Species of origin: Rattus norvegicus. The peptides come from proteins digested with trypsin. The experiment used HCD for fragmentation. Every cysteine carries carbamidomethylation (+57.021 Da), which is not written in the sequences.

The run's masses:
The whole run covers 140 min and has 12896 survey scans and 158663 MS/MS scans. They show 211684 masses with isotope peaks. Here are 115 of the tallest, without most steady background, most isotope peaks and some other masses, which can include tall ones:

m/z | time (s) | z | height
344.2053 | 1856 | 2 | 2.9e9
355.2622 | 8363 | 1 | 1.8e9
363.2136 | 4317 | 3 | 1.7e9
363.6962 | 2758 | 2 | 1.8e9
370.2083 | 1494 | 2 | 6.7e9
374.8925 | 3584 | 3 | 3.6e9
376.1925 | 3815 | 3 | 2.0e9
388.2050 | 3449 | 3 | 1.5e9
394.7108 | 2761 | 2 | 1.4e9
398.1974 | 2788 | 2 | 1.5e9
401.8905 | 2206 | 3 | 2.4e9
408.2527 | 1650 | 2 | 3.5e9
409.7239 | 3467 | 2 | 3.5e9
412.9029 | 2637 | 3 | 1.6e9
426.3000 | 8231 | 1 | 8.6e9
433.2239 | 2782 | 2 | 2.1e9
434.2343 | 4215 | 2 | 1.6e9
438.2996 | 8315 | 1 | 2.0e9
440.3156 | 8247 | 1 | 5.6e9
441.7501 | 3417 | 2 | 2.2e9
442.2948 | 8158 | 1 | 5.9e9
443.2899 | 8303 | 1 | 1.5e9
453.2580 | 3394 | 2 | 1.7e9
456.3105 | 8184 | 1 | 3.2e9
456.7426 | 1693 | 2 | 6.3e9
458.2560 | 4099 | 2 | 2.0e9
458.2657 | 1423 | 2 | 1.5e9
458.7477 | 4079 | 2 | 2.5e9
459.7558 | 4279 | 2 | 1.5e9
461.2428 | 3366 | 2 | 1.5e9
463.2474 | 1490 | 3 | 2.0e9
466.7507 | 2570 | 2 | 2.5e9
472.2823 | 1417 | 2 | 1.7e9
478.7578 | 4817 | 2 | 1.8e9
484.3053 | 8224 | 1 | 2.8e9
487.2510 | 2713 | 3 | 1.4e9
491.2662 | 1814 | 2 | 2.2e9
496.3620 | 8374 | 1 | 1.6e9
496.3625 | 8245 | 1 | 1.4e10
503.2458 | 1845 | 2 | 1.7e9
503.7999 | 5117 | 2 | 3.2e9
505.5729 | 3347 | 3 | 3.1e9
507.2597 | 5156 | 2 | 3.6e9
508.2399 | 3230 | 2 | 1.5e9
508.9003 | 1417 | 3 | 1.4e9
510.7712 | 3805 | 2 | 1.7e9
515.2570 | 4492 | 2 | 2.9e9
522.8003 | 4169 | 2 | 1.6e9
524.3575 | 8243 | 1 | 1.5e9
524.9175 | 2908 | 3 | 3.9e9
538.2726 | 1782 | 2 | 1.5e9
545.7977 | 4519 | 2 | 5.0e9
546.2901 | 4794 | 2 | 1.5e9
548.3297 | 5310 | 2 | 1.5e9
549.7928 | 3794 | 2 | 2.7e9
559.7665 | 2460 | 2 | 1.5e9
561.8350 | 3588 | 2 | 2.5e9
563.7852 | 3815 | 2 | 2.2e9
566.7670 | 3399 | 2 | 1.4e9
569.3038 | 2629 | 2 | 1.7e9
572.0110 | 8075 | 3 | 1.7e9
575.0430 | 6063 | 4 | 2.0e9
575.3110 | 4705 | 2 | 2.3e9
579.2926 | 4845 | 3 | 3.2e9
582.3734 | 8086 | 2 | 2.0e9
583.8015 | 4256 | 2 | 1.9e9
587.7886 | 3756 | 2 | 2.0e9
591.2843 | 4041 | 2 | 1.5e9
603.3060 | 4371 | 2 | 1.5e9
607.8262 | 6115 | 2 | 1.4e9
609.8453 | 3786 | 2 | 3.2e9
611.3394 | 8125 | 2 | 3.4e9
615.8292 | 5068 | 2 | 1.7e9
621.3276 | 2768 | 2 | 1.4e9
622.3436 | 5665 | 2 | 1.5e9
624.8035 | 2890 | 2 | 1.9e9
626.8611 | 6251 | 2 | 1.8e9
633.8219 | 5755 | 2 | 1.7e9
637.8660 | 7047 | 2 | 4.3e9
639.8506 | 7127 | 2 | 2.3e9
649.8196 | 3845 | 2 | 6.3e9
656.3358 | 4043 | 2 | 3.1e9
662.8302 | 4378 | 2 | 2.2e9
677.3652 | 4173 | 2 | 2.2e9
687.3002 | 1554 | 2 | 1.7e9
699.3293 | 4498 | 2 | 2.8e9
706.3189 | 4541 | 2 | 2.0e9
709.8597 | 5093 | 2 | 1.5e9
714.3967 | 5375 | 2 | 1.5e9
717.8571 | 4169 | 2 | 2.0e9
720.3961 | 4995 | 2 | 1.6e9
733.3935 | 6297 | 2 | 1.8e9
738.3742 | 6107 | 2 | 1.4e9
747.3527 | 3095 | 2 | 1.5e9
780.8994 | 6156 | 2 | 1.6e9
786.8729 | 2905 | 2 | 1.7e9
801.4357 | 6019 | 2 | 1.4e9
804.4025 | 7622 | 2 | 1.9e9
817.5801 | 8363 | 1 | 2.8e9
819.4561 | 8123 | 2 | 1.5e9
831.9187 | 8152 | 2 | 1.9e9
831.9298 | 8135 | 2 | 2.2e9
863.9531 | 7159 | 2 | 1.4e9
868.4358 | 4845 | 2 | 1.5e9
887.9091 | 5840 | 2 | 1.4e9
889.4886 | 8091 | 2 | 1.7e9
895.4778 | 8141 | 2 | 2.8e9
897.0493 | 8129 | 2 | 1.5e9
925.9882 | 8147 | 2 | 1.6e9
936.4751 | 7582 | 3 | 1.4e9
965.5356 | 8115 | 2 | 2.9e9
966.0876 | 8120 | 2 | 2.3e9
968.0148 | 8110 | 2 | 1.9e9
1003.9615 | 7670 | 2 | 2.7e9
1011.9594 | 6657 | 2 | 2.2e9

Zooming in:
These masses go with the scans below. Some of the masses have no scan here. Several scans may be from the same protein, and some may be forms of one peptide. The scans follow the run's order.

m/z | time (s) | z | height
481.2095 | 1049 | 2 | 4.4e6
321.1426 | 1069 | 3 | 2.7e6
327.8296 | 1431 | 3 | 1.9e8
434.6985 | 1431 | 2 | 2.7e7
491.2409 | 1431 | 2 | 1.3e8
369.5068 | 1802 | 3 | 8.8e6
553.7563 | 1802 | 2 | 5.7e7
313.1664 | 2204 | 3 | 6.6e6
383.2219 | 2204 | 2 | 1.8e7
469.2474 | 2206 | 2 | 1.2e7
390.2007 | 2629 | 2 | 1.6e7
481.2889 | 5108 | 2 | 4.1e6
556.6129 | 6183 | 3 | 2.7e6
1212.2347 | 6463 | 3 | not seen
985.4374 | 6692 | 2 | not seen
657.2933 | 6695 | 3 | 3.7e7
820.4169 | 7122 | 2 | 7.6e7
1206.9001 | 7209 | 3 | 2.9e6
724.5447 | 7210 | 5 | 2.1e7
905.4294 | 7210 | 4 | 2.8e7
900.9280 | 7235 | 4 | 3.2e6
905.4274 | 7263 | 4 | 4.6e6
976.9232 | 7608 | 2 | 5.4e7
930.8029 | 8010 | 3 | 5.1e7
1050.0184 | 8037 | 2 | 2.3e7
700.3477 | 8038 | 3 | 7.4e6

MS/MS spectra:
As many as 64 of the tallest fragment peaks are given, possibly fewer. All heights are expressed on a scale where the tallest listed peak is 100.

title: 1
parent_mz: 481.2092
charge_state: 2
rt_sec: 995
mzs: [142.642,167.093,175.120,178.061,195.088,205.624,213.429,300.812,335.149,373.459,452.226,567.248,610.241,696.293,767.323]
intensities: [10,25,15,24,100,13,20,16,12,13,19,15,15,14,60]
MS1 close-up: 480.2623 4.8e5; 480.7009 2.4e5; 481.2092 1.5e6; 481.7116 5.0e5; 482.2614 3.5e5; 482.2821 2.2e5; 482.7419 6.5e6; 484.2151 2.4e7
Candidate peptides:
1. GHAEDYNR | confident, 99%
Peak identities:
b2 195.088
y6 767.323
a2 167.093
y3 452.226
y1 175.120
y4 567.248
y5 696.293

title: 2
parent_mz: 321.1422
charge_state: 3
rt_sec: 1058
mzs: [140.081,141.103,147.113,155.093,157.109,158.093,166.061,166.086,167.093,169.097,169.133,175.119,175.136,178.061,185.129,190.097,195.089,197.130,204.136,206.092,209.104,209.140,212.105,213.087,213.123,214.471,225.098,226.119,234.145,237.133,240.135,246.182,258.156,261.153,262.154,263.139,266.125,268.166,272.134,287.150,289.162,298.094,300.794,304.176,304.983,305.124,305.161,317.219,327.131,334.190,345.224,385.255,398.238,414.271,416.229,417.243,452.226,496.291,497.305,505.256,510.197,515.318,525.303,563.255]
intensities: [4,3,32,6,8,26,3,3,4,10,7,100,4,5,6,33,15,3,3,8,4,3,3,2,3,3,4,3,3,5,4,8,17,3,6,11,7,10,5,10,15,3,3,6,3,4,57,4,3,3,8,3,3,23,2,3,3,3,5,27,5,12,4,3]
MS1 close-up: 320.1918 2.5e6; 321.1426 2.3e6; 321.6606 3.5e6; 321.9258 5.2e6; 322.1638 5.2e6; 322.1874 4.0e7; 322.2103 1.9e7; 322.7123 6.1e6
The same neutral mass as scan 1, in a different charge state. Recurring here: scan 1's b2, y1 and y3.
Candidate peptides:
1. GHAEDYNR | confident, 98%
Peak identities:
y1 175.119
y1-NH3 158.093
b2 195.089
y2 289.162
y1-H2O 157.109
b3 266.125
y2-NH3 272.134
b5 510.197
a2 167.093
y3 452.226

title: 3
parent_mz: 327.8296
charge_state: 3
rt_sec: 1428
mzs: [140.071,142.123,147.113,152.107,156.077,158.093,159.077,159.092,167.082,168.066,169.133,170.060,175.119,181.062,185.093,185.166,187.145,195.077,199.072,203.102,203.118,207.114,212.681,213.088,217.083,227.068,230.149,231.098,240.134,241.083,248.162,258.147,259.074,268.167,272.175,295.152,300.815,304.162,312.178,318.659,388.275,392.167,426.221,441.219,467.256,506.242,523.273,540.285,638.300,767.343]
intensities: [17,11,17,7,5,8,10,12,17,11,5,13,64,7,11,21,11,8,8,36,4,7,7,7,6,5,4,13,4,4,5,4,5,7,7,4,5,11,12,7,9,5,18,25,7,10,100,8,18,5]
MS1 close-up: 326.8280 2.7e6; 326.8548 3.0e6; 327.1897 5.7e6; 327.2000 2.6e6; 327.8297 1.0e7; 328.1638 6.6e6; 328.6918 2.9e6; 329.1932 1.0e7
Candidate peptides:
1. LTEDPNHR | confident, 99%
Peak identities:
y4 523.273
y1 175.119
y5 638.300
y3 426.221
y2 312.178
a2 187.145
y4-NH3 506.242
y1-NH3 158.093
y6 767.343
y2-NH3 295.152

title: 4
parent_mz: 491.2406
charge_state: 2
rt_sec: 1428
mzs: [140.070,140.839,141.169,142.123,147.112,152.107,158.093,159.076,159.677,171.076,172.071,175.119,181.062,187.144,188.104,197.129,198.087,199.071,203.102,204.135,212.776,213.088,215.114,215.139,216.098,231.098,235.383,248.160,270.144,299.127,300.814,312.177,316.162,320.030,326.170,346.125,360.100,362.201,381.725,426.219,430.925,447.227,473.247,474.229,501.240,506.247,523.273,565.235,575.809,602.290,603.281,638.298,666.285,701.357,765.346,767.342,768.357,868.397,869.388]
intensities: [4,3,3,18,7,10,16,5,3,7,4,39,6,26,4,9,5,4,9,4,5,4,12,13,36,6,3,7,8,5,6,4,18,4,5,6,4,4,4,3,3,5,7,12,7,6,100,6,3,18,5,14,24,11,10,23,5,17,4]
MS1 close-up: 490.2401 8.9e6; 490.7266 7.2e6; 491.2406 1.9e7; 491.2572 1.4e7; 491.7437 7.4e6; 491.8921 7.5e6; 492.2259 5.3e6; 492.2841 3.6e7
The same neutral mass as scan 3, at another charge and at about the same time. Recurring here: that scan's y1, y2, y3, y4, y5 and y6.
Candidate peptides:
1. LTEDPNHR | confident, 99%
Peak identities:
y4 523.273
y1 175.119
a2 187.144
y6 767.342
y7 868.397
y1-NH3 158.093
y5 638.298
b2 215.139
TE-CO internal 203.102
b2-H2O 197.129
y4-NH3 506.247
TE internal 231.098
TED internal 346.125
b3-H2O 326.170
y2 312.177
DP internal 213.088
y3 426.219

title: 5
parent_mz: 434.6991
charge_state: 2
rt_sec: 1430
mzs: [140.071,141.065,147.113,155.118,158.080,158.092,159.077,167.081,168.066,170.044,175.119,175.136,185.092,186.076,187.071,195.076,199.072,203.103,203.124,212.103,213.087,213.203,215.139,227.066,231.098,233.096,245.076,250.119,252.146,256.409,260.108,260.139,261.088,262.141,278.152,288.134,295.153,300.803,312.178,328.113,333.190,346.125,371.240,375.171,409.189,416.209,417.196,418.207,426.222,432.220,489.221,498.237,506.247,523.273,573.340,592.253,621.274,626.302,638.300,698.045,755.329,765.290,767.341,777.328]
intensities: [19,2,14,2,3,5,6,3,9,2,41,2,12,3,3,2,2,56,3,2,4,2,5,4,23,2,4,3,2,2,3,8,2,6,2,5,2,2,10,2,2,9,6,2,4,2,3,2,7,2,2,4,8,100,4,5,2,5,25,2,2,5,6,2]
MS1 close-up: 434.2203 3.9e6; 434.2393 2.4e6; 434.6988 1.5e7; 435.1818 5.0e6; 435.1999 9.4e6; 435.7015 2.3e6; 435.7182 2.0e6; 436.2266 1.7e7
Against scan 4, the neutral mass is about 113.08 Da lighter. The two peak together, so the shorter may have broken off the longer in the ion source. Recurring here: scan 4's y1, y2, y3, y4, y5 and y6.
Candidate peptides:
1. TEDPNHR | confident, 99%
Peak identities:
y4 523.273
a2 203.103
y1 175.119
y5 638.300
b2 231.098
y2 312.178
b3 346.125
y4-NH3 506.247
y3 426.222
y4++ 262.141
y6 767.341
y1-NH3 158.092
b2-H2O 213.087
ED-H2O internal 227.066
ED internal 245.076
y5-NH3 621.274
y6-H2O++ 375.171
PN internal 212.103
b3-H2O 328.113
y2-NH3 295.153

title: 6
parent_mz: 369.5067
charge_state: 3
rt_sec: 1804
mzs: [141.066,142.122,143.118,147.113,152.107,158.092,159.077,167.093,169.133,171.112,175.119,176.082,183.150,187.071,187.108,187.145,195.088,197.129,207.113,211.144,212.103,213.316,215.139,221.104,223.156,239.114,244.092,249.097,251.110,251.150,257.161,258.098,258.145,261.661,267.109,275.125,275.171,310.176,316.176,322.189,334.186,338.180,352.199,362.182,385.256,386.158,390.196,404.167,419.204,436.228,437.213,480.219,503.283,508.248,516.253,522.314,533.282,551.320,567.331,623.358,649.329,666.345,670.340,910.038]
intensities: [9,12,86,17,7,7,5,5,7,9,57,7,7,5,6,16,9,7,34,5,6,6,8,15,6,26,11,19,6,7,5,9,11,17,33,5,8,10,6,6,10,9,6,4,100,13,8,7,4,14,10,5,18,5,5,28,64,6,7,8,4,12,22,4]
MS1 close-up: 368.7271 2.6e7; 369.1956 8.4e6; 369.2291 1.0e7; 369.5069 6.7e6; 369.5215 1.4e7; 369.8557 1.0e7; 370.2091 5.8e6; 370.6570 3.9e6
Candidate peptides:
1. HELGANM(ox)YR | confident, 99%
Peak identities:
y1 175.119
b2 267.109
a2 239.114
b2-H2O 249.097
b4 437.213
y2 338.180
y1-NH3 158.092
a3 352.199
b5 508.248
b4-H2O 419.204
b3-H2O 362.182

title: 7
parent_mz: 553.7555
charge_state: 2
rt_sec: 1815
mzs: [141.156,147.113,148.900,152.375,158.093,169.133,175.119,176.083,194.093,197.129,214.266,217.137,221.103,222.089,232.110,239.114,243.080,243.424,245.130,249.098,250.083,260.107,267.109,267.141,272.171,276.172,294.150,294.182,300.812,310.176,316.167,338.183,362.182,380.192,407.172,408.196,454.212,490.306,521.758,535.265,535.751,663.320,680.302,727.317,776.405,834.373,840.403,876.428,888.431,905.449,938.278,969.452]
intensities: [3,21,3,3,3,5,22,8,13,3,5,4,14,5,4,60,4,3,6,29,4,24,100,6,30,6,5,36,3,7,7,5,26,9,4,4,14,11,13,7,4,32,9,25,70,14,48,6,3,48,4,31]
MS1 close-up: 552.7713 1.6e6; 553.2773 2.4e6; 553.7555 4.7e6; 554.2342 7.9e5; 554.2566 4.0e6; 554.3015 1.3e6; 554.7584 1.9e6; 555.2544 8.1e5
Same neutral mass as scan 6, in a different charge state and at about the same time. Recurring here: that scan's b2, y1 and y2.
Candidate peptides:
1. HELGANM(ox)YR | confident, 99%
Peak identities:
b2 267.109
y7-CH4SO 776.405
a2 239.114
y7 840.403
y8-CH4SO 905.449
y6-CH4SO 663.320
y8 969.452
b2-H2O 249.098
b3-H2O 362.182
y6 727.317
y1 175.119
precursor-CH4SO++ 521.758
b3 380.192
y4-CH4SO 535.265
y2 338.183
y1-NH3 158.093

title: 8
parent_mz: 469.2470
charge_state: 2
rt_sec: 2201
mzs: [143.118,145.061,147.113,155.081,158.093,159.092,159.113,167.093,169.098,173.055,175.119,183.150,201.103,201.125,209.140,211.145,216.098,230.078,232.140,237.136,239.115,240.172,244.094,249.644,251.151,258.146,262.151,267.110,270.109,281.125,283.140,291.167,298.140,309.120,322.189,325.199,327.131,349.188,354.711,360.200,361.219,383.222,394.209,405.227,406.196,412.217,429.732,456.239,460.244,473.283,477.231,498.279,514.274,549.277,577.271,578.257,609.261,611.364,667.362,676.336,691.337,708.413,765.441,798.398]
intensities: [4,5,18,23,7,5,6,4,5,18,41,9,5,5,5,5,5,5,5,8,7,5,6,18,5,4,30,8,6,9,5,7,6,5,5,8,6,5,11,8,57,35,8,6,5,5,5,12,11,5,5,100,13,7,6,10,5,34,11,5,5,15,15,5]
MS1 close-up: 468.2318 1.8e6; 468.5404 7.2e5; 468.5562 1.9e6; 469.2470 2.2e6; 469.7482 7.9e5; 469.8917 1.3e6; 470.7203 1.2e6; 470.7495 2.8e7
Candidate peptides:
1. GDGPLHVSR | confident, 99%
Peak identities:
y4 498.279
y3 361.219
y1 175.119
y7++ 383.222
y5 611.364
y2 262.151
GP internal 155.081
b2 173.055
y4++ 249.644
y6 708.413
y7 765.441
y6++ 354.711
precursor-H2O++ 460.244
PL-CO internal 183.150
HV internal 237.136
y1-NH3 158.093
a6 549.277
DGP internal 270.109
b6 577.271
b4 327.131
GPLH internal 405.227
b3 230.078
HV-CO internal 209.140
b4-H2O 309.120
PL internal 211.145
a2 145.061
LH internal 251.151
b7 676.336

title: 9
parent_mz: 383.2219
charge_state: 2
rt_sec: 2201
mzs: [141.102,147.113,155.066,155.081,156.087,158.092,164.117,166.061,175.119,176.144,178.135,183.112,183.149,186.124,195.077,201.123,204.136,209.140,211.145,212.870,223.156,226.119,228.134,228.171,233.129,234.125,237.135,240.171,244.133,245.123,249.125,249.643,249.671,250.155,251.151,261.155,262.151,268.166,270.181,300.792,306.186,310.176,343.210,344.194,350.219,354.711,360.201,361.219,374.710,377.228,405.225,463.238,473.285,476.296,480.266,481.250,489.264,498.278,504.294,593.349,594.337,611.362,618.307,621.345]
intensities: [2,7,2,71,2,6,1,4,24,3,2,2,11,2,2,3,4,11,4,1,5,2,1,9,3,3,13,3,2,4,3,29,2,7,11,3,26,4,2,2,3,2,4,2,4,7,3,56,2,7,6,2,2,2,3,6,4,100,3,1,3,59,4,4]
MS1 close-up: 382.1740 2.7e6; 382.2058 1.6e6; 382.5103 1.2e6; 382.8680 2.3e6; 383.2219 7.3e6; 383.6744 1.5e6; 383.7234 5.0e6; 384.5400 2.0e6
Compared with scan 8, this peptide measures about 172.05 Da lighter. The two peak together, so the shorter may have broken off the longer in the ion source. Shared peaks include scan 8's y1, y2, y3, y4, y4++, y5 and y6++. Shifted by that mass: that scan's b4 to 155.081 (b2 here), b6 to 405.225 (b4 here), b7 to 504.294 (b5 here).
Candidate peptides:
1. GPLHVSR | confident, 99%
Peak identities:
y4 498.278
b2 155.081
y5 611.362
y3 361.219
y4++ 249.643
y2 262.151
y1 175.119
HV internal 237.135
HV-CO internal 209.140
LH internal 251.151
PL-CO internal 183.149
y6++ 354.711
a4 377.228
b3-H2O 250.155
y4-NH3 481.250
y1-NH3 158.092
b4 405.225
LH-CO internal 223.156
PL internal 211.145
y2-NH3 245.123
b3 268.166
y3-H2O 343.210
LHV internal 350.219
a3 240.171
y5++ 306.186
y4-H2O 480.266
b5 504.294
y5-NH3 594.337
a5 476.296
y3-NH3 344.194
precursor-NH3++ 374.710
b2 M+1 156.087
y5-H2O 593.349

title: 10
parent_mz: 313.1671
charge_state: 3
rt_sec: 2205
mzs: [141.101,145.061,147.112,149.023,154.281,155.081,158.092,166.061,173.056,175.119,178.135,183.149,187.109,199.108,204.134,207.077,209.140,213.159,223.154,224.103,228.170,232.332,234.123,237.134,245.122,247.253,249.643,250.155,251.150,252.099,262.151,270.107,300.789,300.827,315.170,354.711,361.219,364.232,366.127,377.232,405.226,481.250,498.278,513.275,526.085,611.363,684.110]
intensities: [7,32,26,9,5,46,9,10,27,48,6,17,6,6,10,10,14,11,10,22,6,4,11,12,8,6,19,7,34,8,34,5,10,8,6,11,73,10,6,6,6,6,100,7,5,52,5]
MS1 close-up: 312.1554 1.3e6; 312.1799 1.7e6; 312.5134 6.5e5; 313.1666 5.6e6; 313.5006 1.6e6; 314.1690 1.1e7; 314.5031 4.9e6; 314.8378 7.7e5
Same neutral mass as scan 8, in a different charge state and at about the same time. Recurring here: scan 8's b2, y1, y2, y3, y4, y4++, y5 and y6++.
Candidate peptides:
1. GDGPLHVSR | confident, 99%
Peak identities:
y4 498.278
y3 361.219
y5 611.363
y1 175.119
GP internal 155.081
y2 262.151
LH internal 251.150
a2 145.061
b2 173.056
y4++ 249.643
HV-CO internal 209.140
HV internal 237.134
y6++ 354.711
LH-CO internal 223.154
y1-NH3 158.092
y2-NH3 245.122
VS internal 187.109
GPLH internal 405.226
y4-NH3 481.250
DGP internal 270.107

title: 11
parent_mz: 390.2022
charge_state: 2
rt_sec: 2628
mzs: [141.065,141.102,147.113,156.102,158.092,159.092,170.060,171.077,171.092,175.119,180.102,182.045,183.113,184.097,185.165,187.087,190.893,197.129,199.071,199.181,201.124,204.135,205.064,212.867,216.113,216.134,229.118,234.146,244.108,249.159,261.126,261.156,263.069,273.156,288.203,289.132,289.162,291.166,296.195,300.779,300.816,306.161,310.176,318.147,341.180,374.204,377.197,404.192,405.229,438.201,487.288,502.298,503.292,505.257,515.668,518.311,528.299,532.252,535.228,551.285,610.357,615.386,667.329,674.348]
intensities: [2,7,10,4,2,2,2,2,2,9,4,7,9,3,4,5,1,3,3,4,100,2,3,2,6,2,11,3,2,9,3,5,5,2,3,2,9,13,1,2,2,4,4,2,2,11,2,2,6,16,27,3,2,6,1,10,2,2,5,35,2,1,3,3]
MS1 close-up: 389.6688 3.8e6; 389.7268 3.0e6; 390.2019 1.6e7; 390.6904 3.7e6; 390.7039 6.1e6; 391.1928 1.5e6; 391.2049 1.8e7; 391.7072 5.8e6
Candidate peptides:
1. DLLM(ox)GSK | confident, 99%
Peak identities:
a2 201.124
y5 551.285
y5-CH4SO 487.288
y4 438.201
y3 291.166
b2 229.118
y4-CH4SO 374.204
y1 147.113
LM(ox) internal 261.126
M(ox)G internal 205.064
y2 234.146
y2-H2O 216.134
LM(ox)G internal 318.147
y3-H2O 273.156

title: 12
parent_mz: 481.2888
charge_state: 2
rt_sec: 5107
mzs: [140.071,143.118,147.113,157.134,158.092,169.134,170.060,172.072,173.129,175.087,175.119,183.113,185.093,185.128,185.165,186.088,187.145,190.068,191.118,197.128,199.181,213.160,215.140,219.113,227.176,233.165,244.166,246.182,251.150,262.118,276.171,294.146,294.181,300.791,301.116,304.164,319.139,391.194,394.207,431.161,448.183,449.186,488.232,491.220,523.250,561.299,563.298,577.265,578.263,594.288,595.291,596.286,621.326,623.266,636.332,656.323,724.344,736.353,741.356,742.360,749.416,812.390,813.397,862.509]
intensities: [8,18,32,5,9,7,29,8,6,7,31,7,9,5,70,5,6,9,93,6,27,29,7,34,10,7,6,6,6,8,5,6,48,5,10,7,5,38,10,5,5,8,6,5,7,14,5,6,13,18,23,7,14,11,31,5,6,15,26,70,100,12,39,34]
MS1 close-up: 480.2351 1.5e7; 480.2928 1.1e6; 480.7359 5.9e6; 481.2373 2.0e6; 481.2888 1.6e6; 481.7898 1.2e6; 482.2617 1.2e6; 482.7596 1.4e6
Candidate peptides:
1. VLLLEAGPK plus a sodium ion in place of a proton (+21.982 Da), site not determined | fairly confident, 90%
Peak identities:
y7 749.416
a2 185.165
y8 862.509
y1 147.113
y6 636.332
b2 213.160
y5 523.250
y2 244.166

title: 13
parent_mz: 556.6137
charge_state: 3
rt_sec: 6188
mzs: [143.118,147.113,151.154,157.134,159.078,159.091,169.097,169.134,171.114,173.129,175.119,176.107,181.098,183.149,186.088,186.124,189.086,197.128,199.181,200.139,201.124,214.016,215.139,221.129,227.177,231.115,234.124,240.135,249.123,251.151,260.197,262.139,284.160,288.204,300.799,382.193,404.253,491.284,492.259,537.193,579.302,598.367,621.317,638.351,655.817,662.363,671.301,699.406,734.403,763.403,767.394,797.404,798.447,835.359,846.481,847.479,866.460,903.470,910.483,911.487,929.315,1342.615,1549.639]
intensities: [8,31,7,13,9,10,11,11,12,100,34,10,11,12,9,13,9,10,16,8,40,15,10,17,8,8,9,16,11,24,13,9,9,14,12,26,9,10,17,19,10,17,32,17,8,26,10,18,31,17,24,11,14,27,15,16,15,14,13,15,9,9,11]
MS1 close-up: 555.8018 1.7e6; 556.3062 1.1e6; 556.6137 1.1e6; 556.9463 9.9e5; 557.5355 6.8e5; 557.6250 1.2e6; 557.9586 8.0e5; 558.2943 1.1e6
Candidate peptides:
1. IHMPAALVANLCDDK | confident, 99%
Peak identities:
b6 621.317
y1 147.113
b7 734.403
y7 835.359
b3 382.193
b2 251.151
y4 537.193
PAA internal 240.135
y2 262.139
y3++ 189.086
Apparently also in the isolation window: NVQAEEMVEFSSGLK (3+, m/z 556.60): y2 260.197, y5 491.284, y6 638.351, b6 671.301, y7 767.394, y8 866.460

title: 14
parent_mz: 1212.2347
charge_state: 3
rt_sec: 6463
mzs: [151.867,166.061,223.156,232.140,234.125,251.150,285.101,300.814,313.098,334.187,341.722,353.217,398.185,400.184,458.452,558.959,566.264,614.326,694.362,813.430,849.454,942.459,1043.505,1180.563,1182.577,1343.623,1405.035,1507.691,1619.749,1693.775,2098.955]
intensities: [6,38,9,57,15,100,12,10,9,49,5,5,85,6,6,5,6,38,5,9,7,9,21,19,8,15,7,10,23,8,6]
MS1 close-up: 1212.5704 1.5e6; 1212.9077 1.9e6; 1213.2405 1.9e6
Candidate peptides:
1. IHM(ox)PAALVANLCDDKYNWYYHTEAQPGLDGR | fairly confident, 90%
Peak identities:
b2 251.150
b3 398.185
y2 232.140
b3-CH4SO 334.187
y6 614.326
y10 1043.505
y11 1180.563
y12 1343.623
HM(ox) internal 285.101
a2 223.156
y8 813.430
y9 942.459
b29-NH3++ 1693.775
b8 849.454
PAAL internal 353.217

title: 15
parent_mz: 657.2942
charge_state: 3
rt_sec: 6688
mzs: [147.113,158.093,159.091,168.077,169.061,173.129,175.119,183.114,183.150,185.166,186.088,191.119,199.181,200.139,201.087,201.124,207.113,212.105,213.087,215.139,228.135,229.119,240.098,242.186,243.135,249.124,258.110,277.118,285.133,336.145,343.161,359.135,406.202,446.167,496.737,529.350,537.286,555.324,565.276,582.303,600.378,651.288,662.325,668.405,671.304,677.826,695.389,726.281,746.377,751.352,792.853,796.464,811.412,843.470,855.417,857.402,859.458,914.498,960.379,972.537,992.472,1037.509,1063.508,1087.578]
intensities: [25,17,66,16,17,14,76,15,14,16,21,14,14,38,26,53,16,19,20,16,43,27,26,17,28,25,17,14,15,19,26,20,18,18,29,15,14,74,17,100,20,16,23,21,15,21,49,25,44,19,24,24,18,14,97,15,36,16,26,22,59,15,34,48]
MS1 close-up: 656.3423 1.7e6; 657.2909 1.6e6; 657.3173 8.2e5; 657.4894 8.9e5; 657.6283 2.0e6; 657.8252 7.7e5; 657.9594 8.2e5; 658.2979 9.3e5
Candidate peptides:
1. QGAEGWDYAHCLPYFR | confident, 99%
Peak identities:
y4 582.303
y6 855.417
y1 175.119
imm W 159.091
y7 992.472
y5 695.389
y8 1063.508
y7++ 496.737
b9-H2O 960.379
AE internal 201.087
b3-NH3 240.098
b7-H2O 726.281
y12++ 792.853
b2 186.088
GWD internal 359.135
y4-NH3 565.276
a2 158.093
GAE internal 258.110
b2-NH3 169.061
precursor-H2O+++ 651.288
b2-H2O 168.077
y10++ 671.304

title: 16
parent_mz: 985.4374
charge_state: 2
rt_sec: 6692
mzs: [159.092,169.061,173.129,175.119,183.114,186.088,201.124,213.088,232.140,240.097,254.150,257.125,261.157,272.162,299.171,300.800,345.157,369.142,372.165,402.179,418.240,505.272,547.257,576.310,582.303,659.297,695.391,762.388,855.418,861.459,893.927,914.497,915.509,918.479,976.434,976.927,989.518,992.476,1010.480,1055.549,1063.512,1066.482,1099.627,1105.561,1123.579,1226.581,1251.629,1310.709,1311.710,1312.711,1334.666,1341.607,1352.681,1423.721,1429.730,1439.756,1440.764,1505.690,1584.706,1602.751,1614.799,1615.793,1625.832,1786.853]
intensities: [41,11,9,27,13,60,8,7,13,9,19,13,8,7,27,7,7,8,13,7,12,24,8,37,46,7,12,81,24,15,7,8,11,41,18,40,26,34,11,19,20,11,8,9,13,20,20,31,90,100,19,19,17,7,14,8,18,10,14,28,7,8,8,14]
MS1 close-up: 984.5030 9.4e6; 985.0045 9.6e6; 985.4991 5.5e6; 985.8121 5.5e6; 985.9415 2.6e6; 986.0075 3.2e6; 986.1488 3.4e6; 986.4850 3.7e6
Same neutral mass as scan 15, at another charge and at about the same time. The peaks in common include scan 15's b2, y1, y4, y5, y6, y7 and y8.
Candidate peptides:
1. QGAEGWDYAHCLPYFR | confident, 99%
Peak identities:
b2 186.088
y4 582.303
imm W 159.092
precursor-NH3++ 976.927
y7 992.476
y1 175.119
y6 855.418
y9 1226.581
y8 1063.512
y10 1341.607
precursor-H2O++ 976.434
y12 1584.706
YAH internal 372.165
b3 257.125
y5 695.391
b2-NH3 169.061
b3-NH3 240.097
b4-NH3 369.142

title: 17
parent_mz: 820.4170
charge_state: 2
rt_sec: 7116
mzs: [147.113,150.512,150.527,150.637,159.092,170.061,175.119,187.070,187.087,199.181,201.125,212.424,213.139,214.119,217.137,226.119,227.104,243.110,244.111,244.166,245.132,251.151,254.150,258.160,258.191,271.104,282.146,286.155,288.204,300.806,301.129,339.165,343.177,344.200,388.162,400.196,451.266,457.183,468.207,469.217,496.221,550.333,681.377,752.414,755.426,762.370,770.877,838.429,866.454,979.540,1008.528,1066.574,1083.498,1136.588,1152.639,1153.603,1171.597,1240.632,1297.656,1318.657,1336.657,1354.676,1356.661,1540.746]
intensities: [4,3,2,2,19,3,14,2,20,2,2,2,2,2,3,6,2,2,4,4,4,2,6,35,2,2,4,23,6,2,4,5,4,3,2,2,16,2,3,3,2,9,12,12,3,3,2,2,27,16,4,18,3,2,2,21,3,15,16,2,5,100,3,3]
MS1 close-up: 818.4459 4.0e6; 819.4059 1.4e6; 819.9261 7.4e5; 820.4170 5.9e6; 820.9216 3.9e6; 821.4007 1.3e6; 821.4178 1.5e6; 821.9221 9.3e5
Candidate peptides:
1. VWGGSSSLNAMVYIR | confident, 99%
Peak identities:
y13 1354.676
a2 258.160
y7 866.454
b2 286.155
y10 1153.603
imm W 159.092
y9 1066.574
y3 451.266
y8 979.540
y12 1297.656
y11 1240.632
y1 175.119
y6 752.414
y5 681.377
y4 550.333
y2 288.204
y13-H2O 1336.657
WGG internal 301.129
b3 343.177
y14 1540.746
b5-H2O 469.217
y14-NH3++ 762.370
SL internal 201.125
WGGS internal 388.162
b4 400.196
y14++ 770.877
y10-NH3 1136.588

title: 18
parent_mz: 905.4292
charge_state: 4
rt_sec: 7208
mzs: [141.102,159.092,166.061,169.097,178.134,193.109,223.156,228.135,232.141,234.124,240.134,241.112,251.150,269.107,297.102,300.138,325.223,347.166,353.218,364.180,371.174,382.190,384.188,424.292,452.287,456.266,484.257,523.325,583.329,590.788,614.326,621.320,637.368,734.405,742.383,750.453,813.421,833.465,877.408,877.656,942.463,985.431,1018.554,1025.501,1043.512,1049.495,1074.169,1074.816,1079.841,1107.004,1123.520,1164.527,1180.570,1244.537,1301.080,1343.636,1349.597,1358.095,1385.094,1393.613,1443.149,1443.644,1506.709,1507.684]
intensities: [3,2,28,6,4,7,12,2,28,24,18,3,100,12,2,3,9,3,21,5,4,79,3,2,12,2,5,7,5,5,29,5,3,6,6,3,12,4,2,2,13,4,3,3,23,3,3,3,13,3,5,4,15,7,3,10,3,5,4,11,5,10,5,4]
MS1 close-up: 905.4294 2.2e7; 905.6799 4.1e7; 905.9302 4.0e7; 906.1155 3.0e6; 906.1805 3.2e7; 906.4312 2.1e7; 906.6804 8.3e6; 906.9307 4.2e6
Relative to scan 14, this peptide measures about 15.99 Da lighter. The peaks in common include scan 14's b2, y2, y6, y8, y9, y10, y11 and y12. Moved by the same mass: scan 14's b3 to 382.190, b8 to 833.465.
Candidate peptides:
1. IHMPAALVANLCDDKYNWYYHTEAQPGLDGR | confident, 99%
Peak identities:
b2 251.150
b3 382.190
y6 614.326
y2 232.141
y10 1043.512
PAAL internal 353.218
PAA internal 240.134
y11 1180.570
y9 942.463
y28+++ 1079.841
HM internal 269.107
y8 813.421
PAALV internal 452.287
a2 223.156
y23++ 1393.613
y12 1343.636
y24++ M+1 1443.644
y20++ 1244.537
PAALVA internal 523.325
b7 734.405
y7 742.383
PA internal 169.097
b3-H2O 364.180
y11++ 590.788
b6 621.320
y29+++ 1123.520
y24++ 1443.149
y13 1506.709
y22++ 1358.095
MPAA internal 371.174
y19++ 1164.527
y23-NH3++ 1385.094
b8 833.465
MPA internal 300.138
y17++ 1049.495
b10 1018.554
y21++ 1301.080
y18++ 1107.004
y22-NH3++ 1349.597
y10-H2O 1025.501
HM-CO internal 241.112
y3 347.166
PA-CO internal 141.102
imm W 159.092
NL internal 228.135

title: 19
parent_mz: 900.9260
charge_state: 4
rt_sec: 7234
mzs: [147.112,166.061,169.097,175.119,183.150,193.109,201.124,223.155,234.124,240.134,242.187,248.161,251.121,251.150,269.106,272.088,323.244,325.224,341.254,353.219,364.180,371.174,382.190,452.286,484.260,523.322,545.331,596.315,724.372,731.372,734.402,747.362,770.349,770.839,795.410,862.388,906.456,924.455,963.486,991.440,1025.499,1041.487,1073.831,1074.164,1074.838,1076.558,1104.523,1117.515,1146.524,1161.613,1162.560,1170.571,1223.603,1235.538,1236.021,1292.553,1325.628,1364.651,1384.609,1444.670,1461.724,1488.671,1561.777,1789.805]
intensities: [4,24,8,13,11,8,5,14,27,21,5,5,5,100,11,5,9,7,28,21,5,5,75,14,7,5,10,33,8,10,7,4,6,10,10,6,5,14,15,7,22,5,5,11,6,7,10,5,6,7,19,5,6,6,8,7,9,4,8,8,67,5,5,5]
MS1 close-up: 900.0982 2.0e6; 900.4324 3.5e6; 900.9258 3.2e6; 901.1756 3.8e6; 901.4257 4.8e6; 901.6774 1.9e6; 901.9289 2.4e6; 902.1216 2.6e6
Compared with scan 18, this peptide measures about 18.01 Da lighter. The peaks in common include scan 18's b2, b3 and b7. Shifted by that mass: that scan's y6 to 596.315, y7 to 724.372, y8 to 795.410, y9 to 924.455, y10 to 1025.499.
Candidate peptides:
1. IHMPAALVANLCDDKYNWYYHTEAQPGLD(-h2o)GR | leaning, 80%
2. something unlisted | doubtful, 20%
Peak identities:
b2 251.150
b3 382.190
y6 596.315
y10 1025.499
PAA internal 240.134
PAAL internal 353.219
y11 1162.560
PAALV internal 452.286
y9 924.455
a2 223.155
y1 175.119
y28+++ M+1 1074.164
HM internal 269.106
y8 795.410
y12 1325.628
PA internal 169.097
y7 724.372
y23++ 1384.609
b7 734.402
y20++ 1235.538
b3-H2O 364.180
y28+++ 1073.831
PAALVA internal 523.322
y29+++ 1117.515
y27+++ 1041.487
MPAA internal 371.174

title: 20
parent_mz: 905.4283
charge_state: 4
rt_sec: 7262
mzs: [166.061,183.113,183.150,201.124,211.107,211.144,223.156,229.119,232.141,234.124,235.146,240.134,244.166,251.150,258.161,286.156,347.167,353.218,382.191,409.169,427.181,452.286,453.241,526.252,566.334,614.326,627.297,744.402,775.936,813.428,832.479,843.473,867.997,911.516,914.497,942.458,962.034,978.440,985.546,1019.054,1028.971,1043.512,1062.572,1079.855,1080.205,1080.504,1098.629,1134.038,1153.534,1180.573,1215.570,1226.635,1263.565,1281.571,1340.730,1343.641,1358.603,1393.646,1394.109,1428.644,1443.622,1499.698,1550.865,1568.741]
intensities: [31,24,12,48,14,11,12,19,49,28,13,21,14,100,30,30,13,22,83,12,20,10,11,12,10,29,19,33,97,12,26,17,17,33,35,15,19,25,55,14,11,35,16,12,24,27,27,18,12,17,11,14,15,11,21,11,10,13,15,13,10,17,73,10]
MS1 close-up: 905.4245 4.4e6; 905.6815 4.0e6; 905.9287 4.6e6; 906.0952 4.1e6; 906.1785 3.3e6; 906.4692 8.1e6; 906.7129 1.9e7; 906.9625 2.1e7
Same precursor as scan 18. The peaks in common include scan 18's y2, y3, y6, y8, y9, y10, y11 and y12.
Candidate peptides:
1. IHMPAALVANLCDDKYNWYYHTEAQPGLDGR | fairly confident, 90%
Peak identities:
b2 251.150
b3 382.191
y2 232.141
y10 1043.512
y6 614.326
PAAL internal 353.218
PAA internal 240.134
y11 1180.573
y25++ 1499.698
y9 942.458
y3 347.167
a2 223.156
y8 813.428
y12 1343.641
PAALV internal 452.286

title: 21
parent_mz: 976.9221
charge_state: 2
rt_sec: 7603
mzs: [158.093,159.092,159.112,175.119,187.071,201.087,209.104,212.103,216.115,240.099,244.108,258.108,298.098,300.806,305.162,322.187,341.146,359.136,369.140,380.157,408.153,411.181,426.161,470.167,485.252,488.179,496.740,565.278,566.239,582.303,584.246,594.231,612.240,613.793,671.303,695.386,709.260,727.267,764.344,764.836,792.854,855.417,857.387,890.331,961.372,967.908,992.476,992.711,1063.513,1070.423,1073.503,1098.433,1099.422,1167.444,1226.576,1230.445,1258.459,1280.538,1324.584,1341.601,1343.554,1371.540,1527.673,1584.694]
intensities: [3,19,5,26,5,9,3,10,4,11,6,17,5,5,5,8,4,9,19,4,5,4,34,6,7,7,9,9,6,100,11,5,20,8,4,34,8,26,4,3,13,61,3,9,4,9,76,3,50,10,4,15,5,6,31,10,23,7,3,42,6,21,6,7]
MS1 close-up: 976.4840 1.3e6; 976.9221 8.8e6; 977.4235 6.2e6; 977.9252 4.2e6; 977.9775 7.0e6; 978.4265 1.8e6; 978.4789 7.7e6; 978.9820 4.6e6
Compared with scan 16, the neutral mass is about 17.03 Da lighter. Shared peaks include scan 16's y4, y5, y6, y7, y8, y9, y10 and y12. Moved by the same mass: that scan's b3 to 240.099.
Candidate peptides:
1. (pyro)-QGAEGWDYAHCLPYFR | confident, 99%
Peak identities:
y4 582.303
y7 992.476
y6 855.417
y8 1063.513
y10 1341.601
y5 695.386
b5 426.161
y9 1226.576
b7 727.267
y1 175.119
b11 1258.459
b12 1371.540
b6 612.240
b4 369.140
imm W 159.092
GAE internal 258.108
b10 1098.433
y12++ 792.854
a6 584.246
b3 240.099
a3 212.103
GWD internal 359.136
precursor-H2O++ 967.908
y4-NH3 565.278
AE internal 201.087
b8 890.331
y2 322.187
y9++ 613.793
b7-H2O 709.260
y3 485.252
y12 1584.694
EGWD internal 488.179
y11 1527.673
a12 1343.554
GW internal 244.108
EG internal 187.071
y2-NH3 305.162
b6-H2O 594.231
b5-H2O 408.153
HC internal 298.098
a4 341.146
y10++ 671.303
HCL internal 411.181
b9 961.372
GW-CO internal 216.115
y11++ 764.344
y10-NH3 1324.584
y1-NH3 158.093
AH internal 209.104

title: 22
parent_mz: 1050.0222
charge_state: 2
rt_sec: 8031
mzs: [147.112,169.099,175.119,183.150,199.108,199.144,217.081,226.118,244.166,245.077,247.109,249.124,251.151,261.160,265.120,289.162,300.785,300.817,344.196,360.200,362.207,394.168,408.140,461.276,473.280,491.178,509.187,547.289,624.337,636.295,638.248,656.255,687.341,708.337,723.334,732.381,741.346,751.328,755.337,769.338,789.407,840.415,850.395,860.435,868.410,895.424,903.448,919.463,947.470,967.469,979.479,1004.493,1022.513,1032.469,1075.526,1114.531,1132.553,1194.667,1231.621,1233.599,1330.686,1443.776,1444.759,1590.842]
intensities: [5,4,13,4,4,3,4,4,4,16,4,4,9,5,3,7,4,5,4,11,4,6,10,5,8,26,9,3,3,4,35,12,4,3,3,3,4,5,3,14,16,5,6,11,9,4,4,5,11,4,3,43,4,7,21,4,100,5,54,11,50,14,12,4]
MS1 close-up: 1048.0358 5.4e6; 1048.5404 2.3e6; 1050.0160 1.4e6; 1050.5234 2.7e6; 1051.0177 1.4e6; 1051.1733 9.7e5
Candidate peptides:
1. DEYTFIVVGAGSAGCVLANR | fairly confident, 90%
Peak identities:
y12 1132.553
y13 1231.621
y14 1330.686
y10 1004.493
b5-H2O 638.248
b4-H2O 491.178
y11 1075.526
b2 245.077
y7 789.407
y15 1443.776
b6 769.338
y1 175.119
b5 656.255
y9 947.470
y3 360.200
y8 860.435
b3 408.140
b4 509.187
b7 868.410
y4 473.280
y2 289.162
b7-H2O 850.395
FI internal 261.160
y18-NH3++ 919.463
TFIV internal 461.276
b6-H2O 751.328
a7 840.415
YT-H2O internal 247.109
y16 1590.842
b8 967.469
a2 217.081
y12-H2O 1114.531
a6 741.346
TF internal 249.124
TFI internal 362.207
TFI-H2O internal 344.196
y6 732.381
YT internal 265.120
VV internal 199.144

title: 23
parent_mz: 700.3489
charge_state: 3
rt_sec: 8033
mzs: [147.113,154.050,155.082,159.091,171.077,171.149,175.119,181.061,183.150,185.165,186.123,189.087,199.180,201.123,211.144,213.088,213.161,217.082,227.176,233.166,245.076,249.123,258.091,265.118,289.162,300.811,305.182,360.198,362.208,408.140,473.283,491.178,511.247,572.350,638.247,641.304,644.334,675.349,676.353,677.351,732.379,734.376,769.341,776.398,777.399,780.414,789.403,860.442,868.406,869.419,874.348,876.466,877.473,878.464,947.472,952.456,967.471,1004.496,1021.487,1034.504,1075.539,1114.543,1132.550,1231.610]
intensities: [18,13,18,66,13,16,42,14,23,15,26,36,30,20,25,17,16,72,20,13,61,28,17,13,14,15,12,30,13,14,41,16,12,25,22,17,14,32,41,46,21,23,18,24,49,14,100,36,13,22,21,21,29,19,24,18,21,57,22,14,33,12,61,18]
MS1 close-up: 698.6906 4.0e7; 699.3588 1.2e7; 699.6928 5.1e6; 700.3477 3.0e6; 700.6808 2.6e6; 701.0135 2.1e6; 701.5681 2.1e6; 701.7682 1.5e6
The same neutral mass as scan 22, in a different charge state and at about the same time. Recurring here: scan 22's y6, y7, y8, y9, y10, y11, y12 and y13.
Candidate peptides:
1. DEYTFIVVGAGSAGCVLANR | confident, 99%
Peak identities:
y7 789.403
a2 217.082
b2 245.076
y12 1132.550
y10 1004.496
y1 175.119
y4 473.283
y8 860.442
y11 1075.539
y3 360.198
TF internal 249.123
y5 572.350
y9 947.472
b5-H2O 638.247
y6 732.379
b8 967.471
b6 769.341
y13 1231.610
b4-H2O 491.178
IV internal 213.161
IV-CO internal 185.165
b3 408.140
y2 289.162
b7 868.406
TFI internal 362.208
YT internal 265.118
y12-H2O 1114.543

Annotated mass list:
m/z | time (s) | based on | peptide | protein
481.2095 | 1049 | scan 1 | GHAEDYNR | Chdh
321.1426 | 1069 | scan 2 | GHAEDYNR | Chdh
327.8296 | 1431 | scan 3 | LTEDPNHR | Chdh
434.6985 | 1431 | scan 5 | TEDPNHR | Chdh
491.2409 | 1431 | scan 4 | LTEDPNHR | Chdh
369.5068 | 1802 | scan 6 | HELGANM(ox)YR | Chdh
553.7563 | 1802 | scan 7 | HELGANM(ox)YR | Chdh
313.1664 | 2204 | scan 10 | GDGPLHVSR | Chdh
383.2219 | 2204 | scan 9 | GPLHVSR | Chdh
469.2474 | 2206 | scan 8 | GDGPLHVSR | Chdh
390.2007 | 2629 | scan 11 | DLLM(ox)GSK | Chdh
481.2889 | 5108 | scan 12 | VLLLEAGPK plus a sodium ion in place of a proton (+21.982 Da), site not determined | Chdh
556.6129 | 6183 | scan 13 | IHMPAALVANLCDDK | Chdh
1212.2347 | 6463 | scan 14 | IHM(ox)PAALVANLCDDKYNWYYHTEAQPGLDGR | Chdh
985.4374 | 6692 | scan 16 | QGAEGWDYAHCLPYFR | Chdh
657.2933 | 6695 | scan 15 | QGAEGWDYAHCLPYFR | Chdh
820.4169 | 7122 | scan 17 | VWGGSSSLNAMVYIR | Chdh
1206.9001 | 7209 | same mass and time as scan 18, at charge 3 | IHMPAALVANLCDDKYNWYYHTEAQPGLDGR | Chdh
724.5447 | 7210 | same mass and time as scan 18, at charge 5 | IHMPAALVANLCDDKYNWYYHTEAQPGLDGR | Chdh
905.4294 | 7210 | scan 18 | IHMPAALVANLCDDKYNWYYHTEAQPGLDGR | Chdh
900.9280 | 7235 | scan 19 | IHMPAALVANLCDDKYNWYYHTEAQPGLD(-h2o)GR (uncertain) | Chdh, if the peptide is right
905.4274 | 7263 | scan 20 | IHMPAALVANLCDDKYNWYYHTEAQPGLDGR | Chdh
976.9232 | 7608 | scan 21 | (pyro)-QGAEGWDYAHCLPYFR | Chdh
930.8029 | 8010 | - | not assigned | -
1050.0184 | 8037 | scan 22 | DEYTFIVVGAGSAGCVLANR | Chdh
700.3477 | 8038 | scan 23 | DEYTFIVVGAGSAGCVLANR | Chdh

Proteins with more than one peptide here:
- Scans 1, 2, 3, 4, 5, 6, 7, 8, 9, 10, 11, 12, 13, 14, 15, 16, 17, 18, 20, 21, 22 and 23: 13 peptides of Choline dehydrogenase, mitochondrial (Chdh, Q6UPE0). These scans cover residues 44-87, 93-123, 132-154, 158-173, 178-186 and 188-196 of its 599 residues. Scan 19 may belong here too.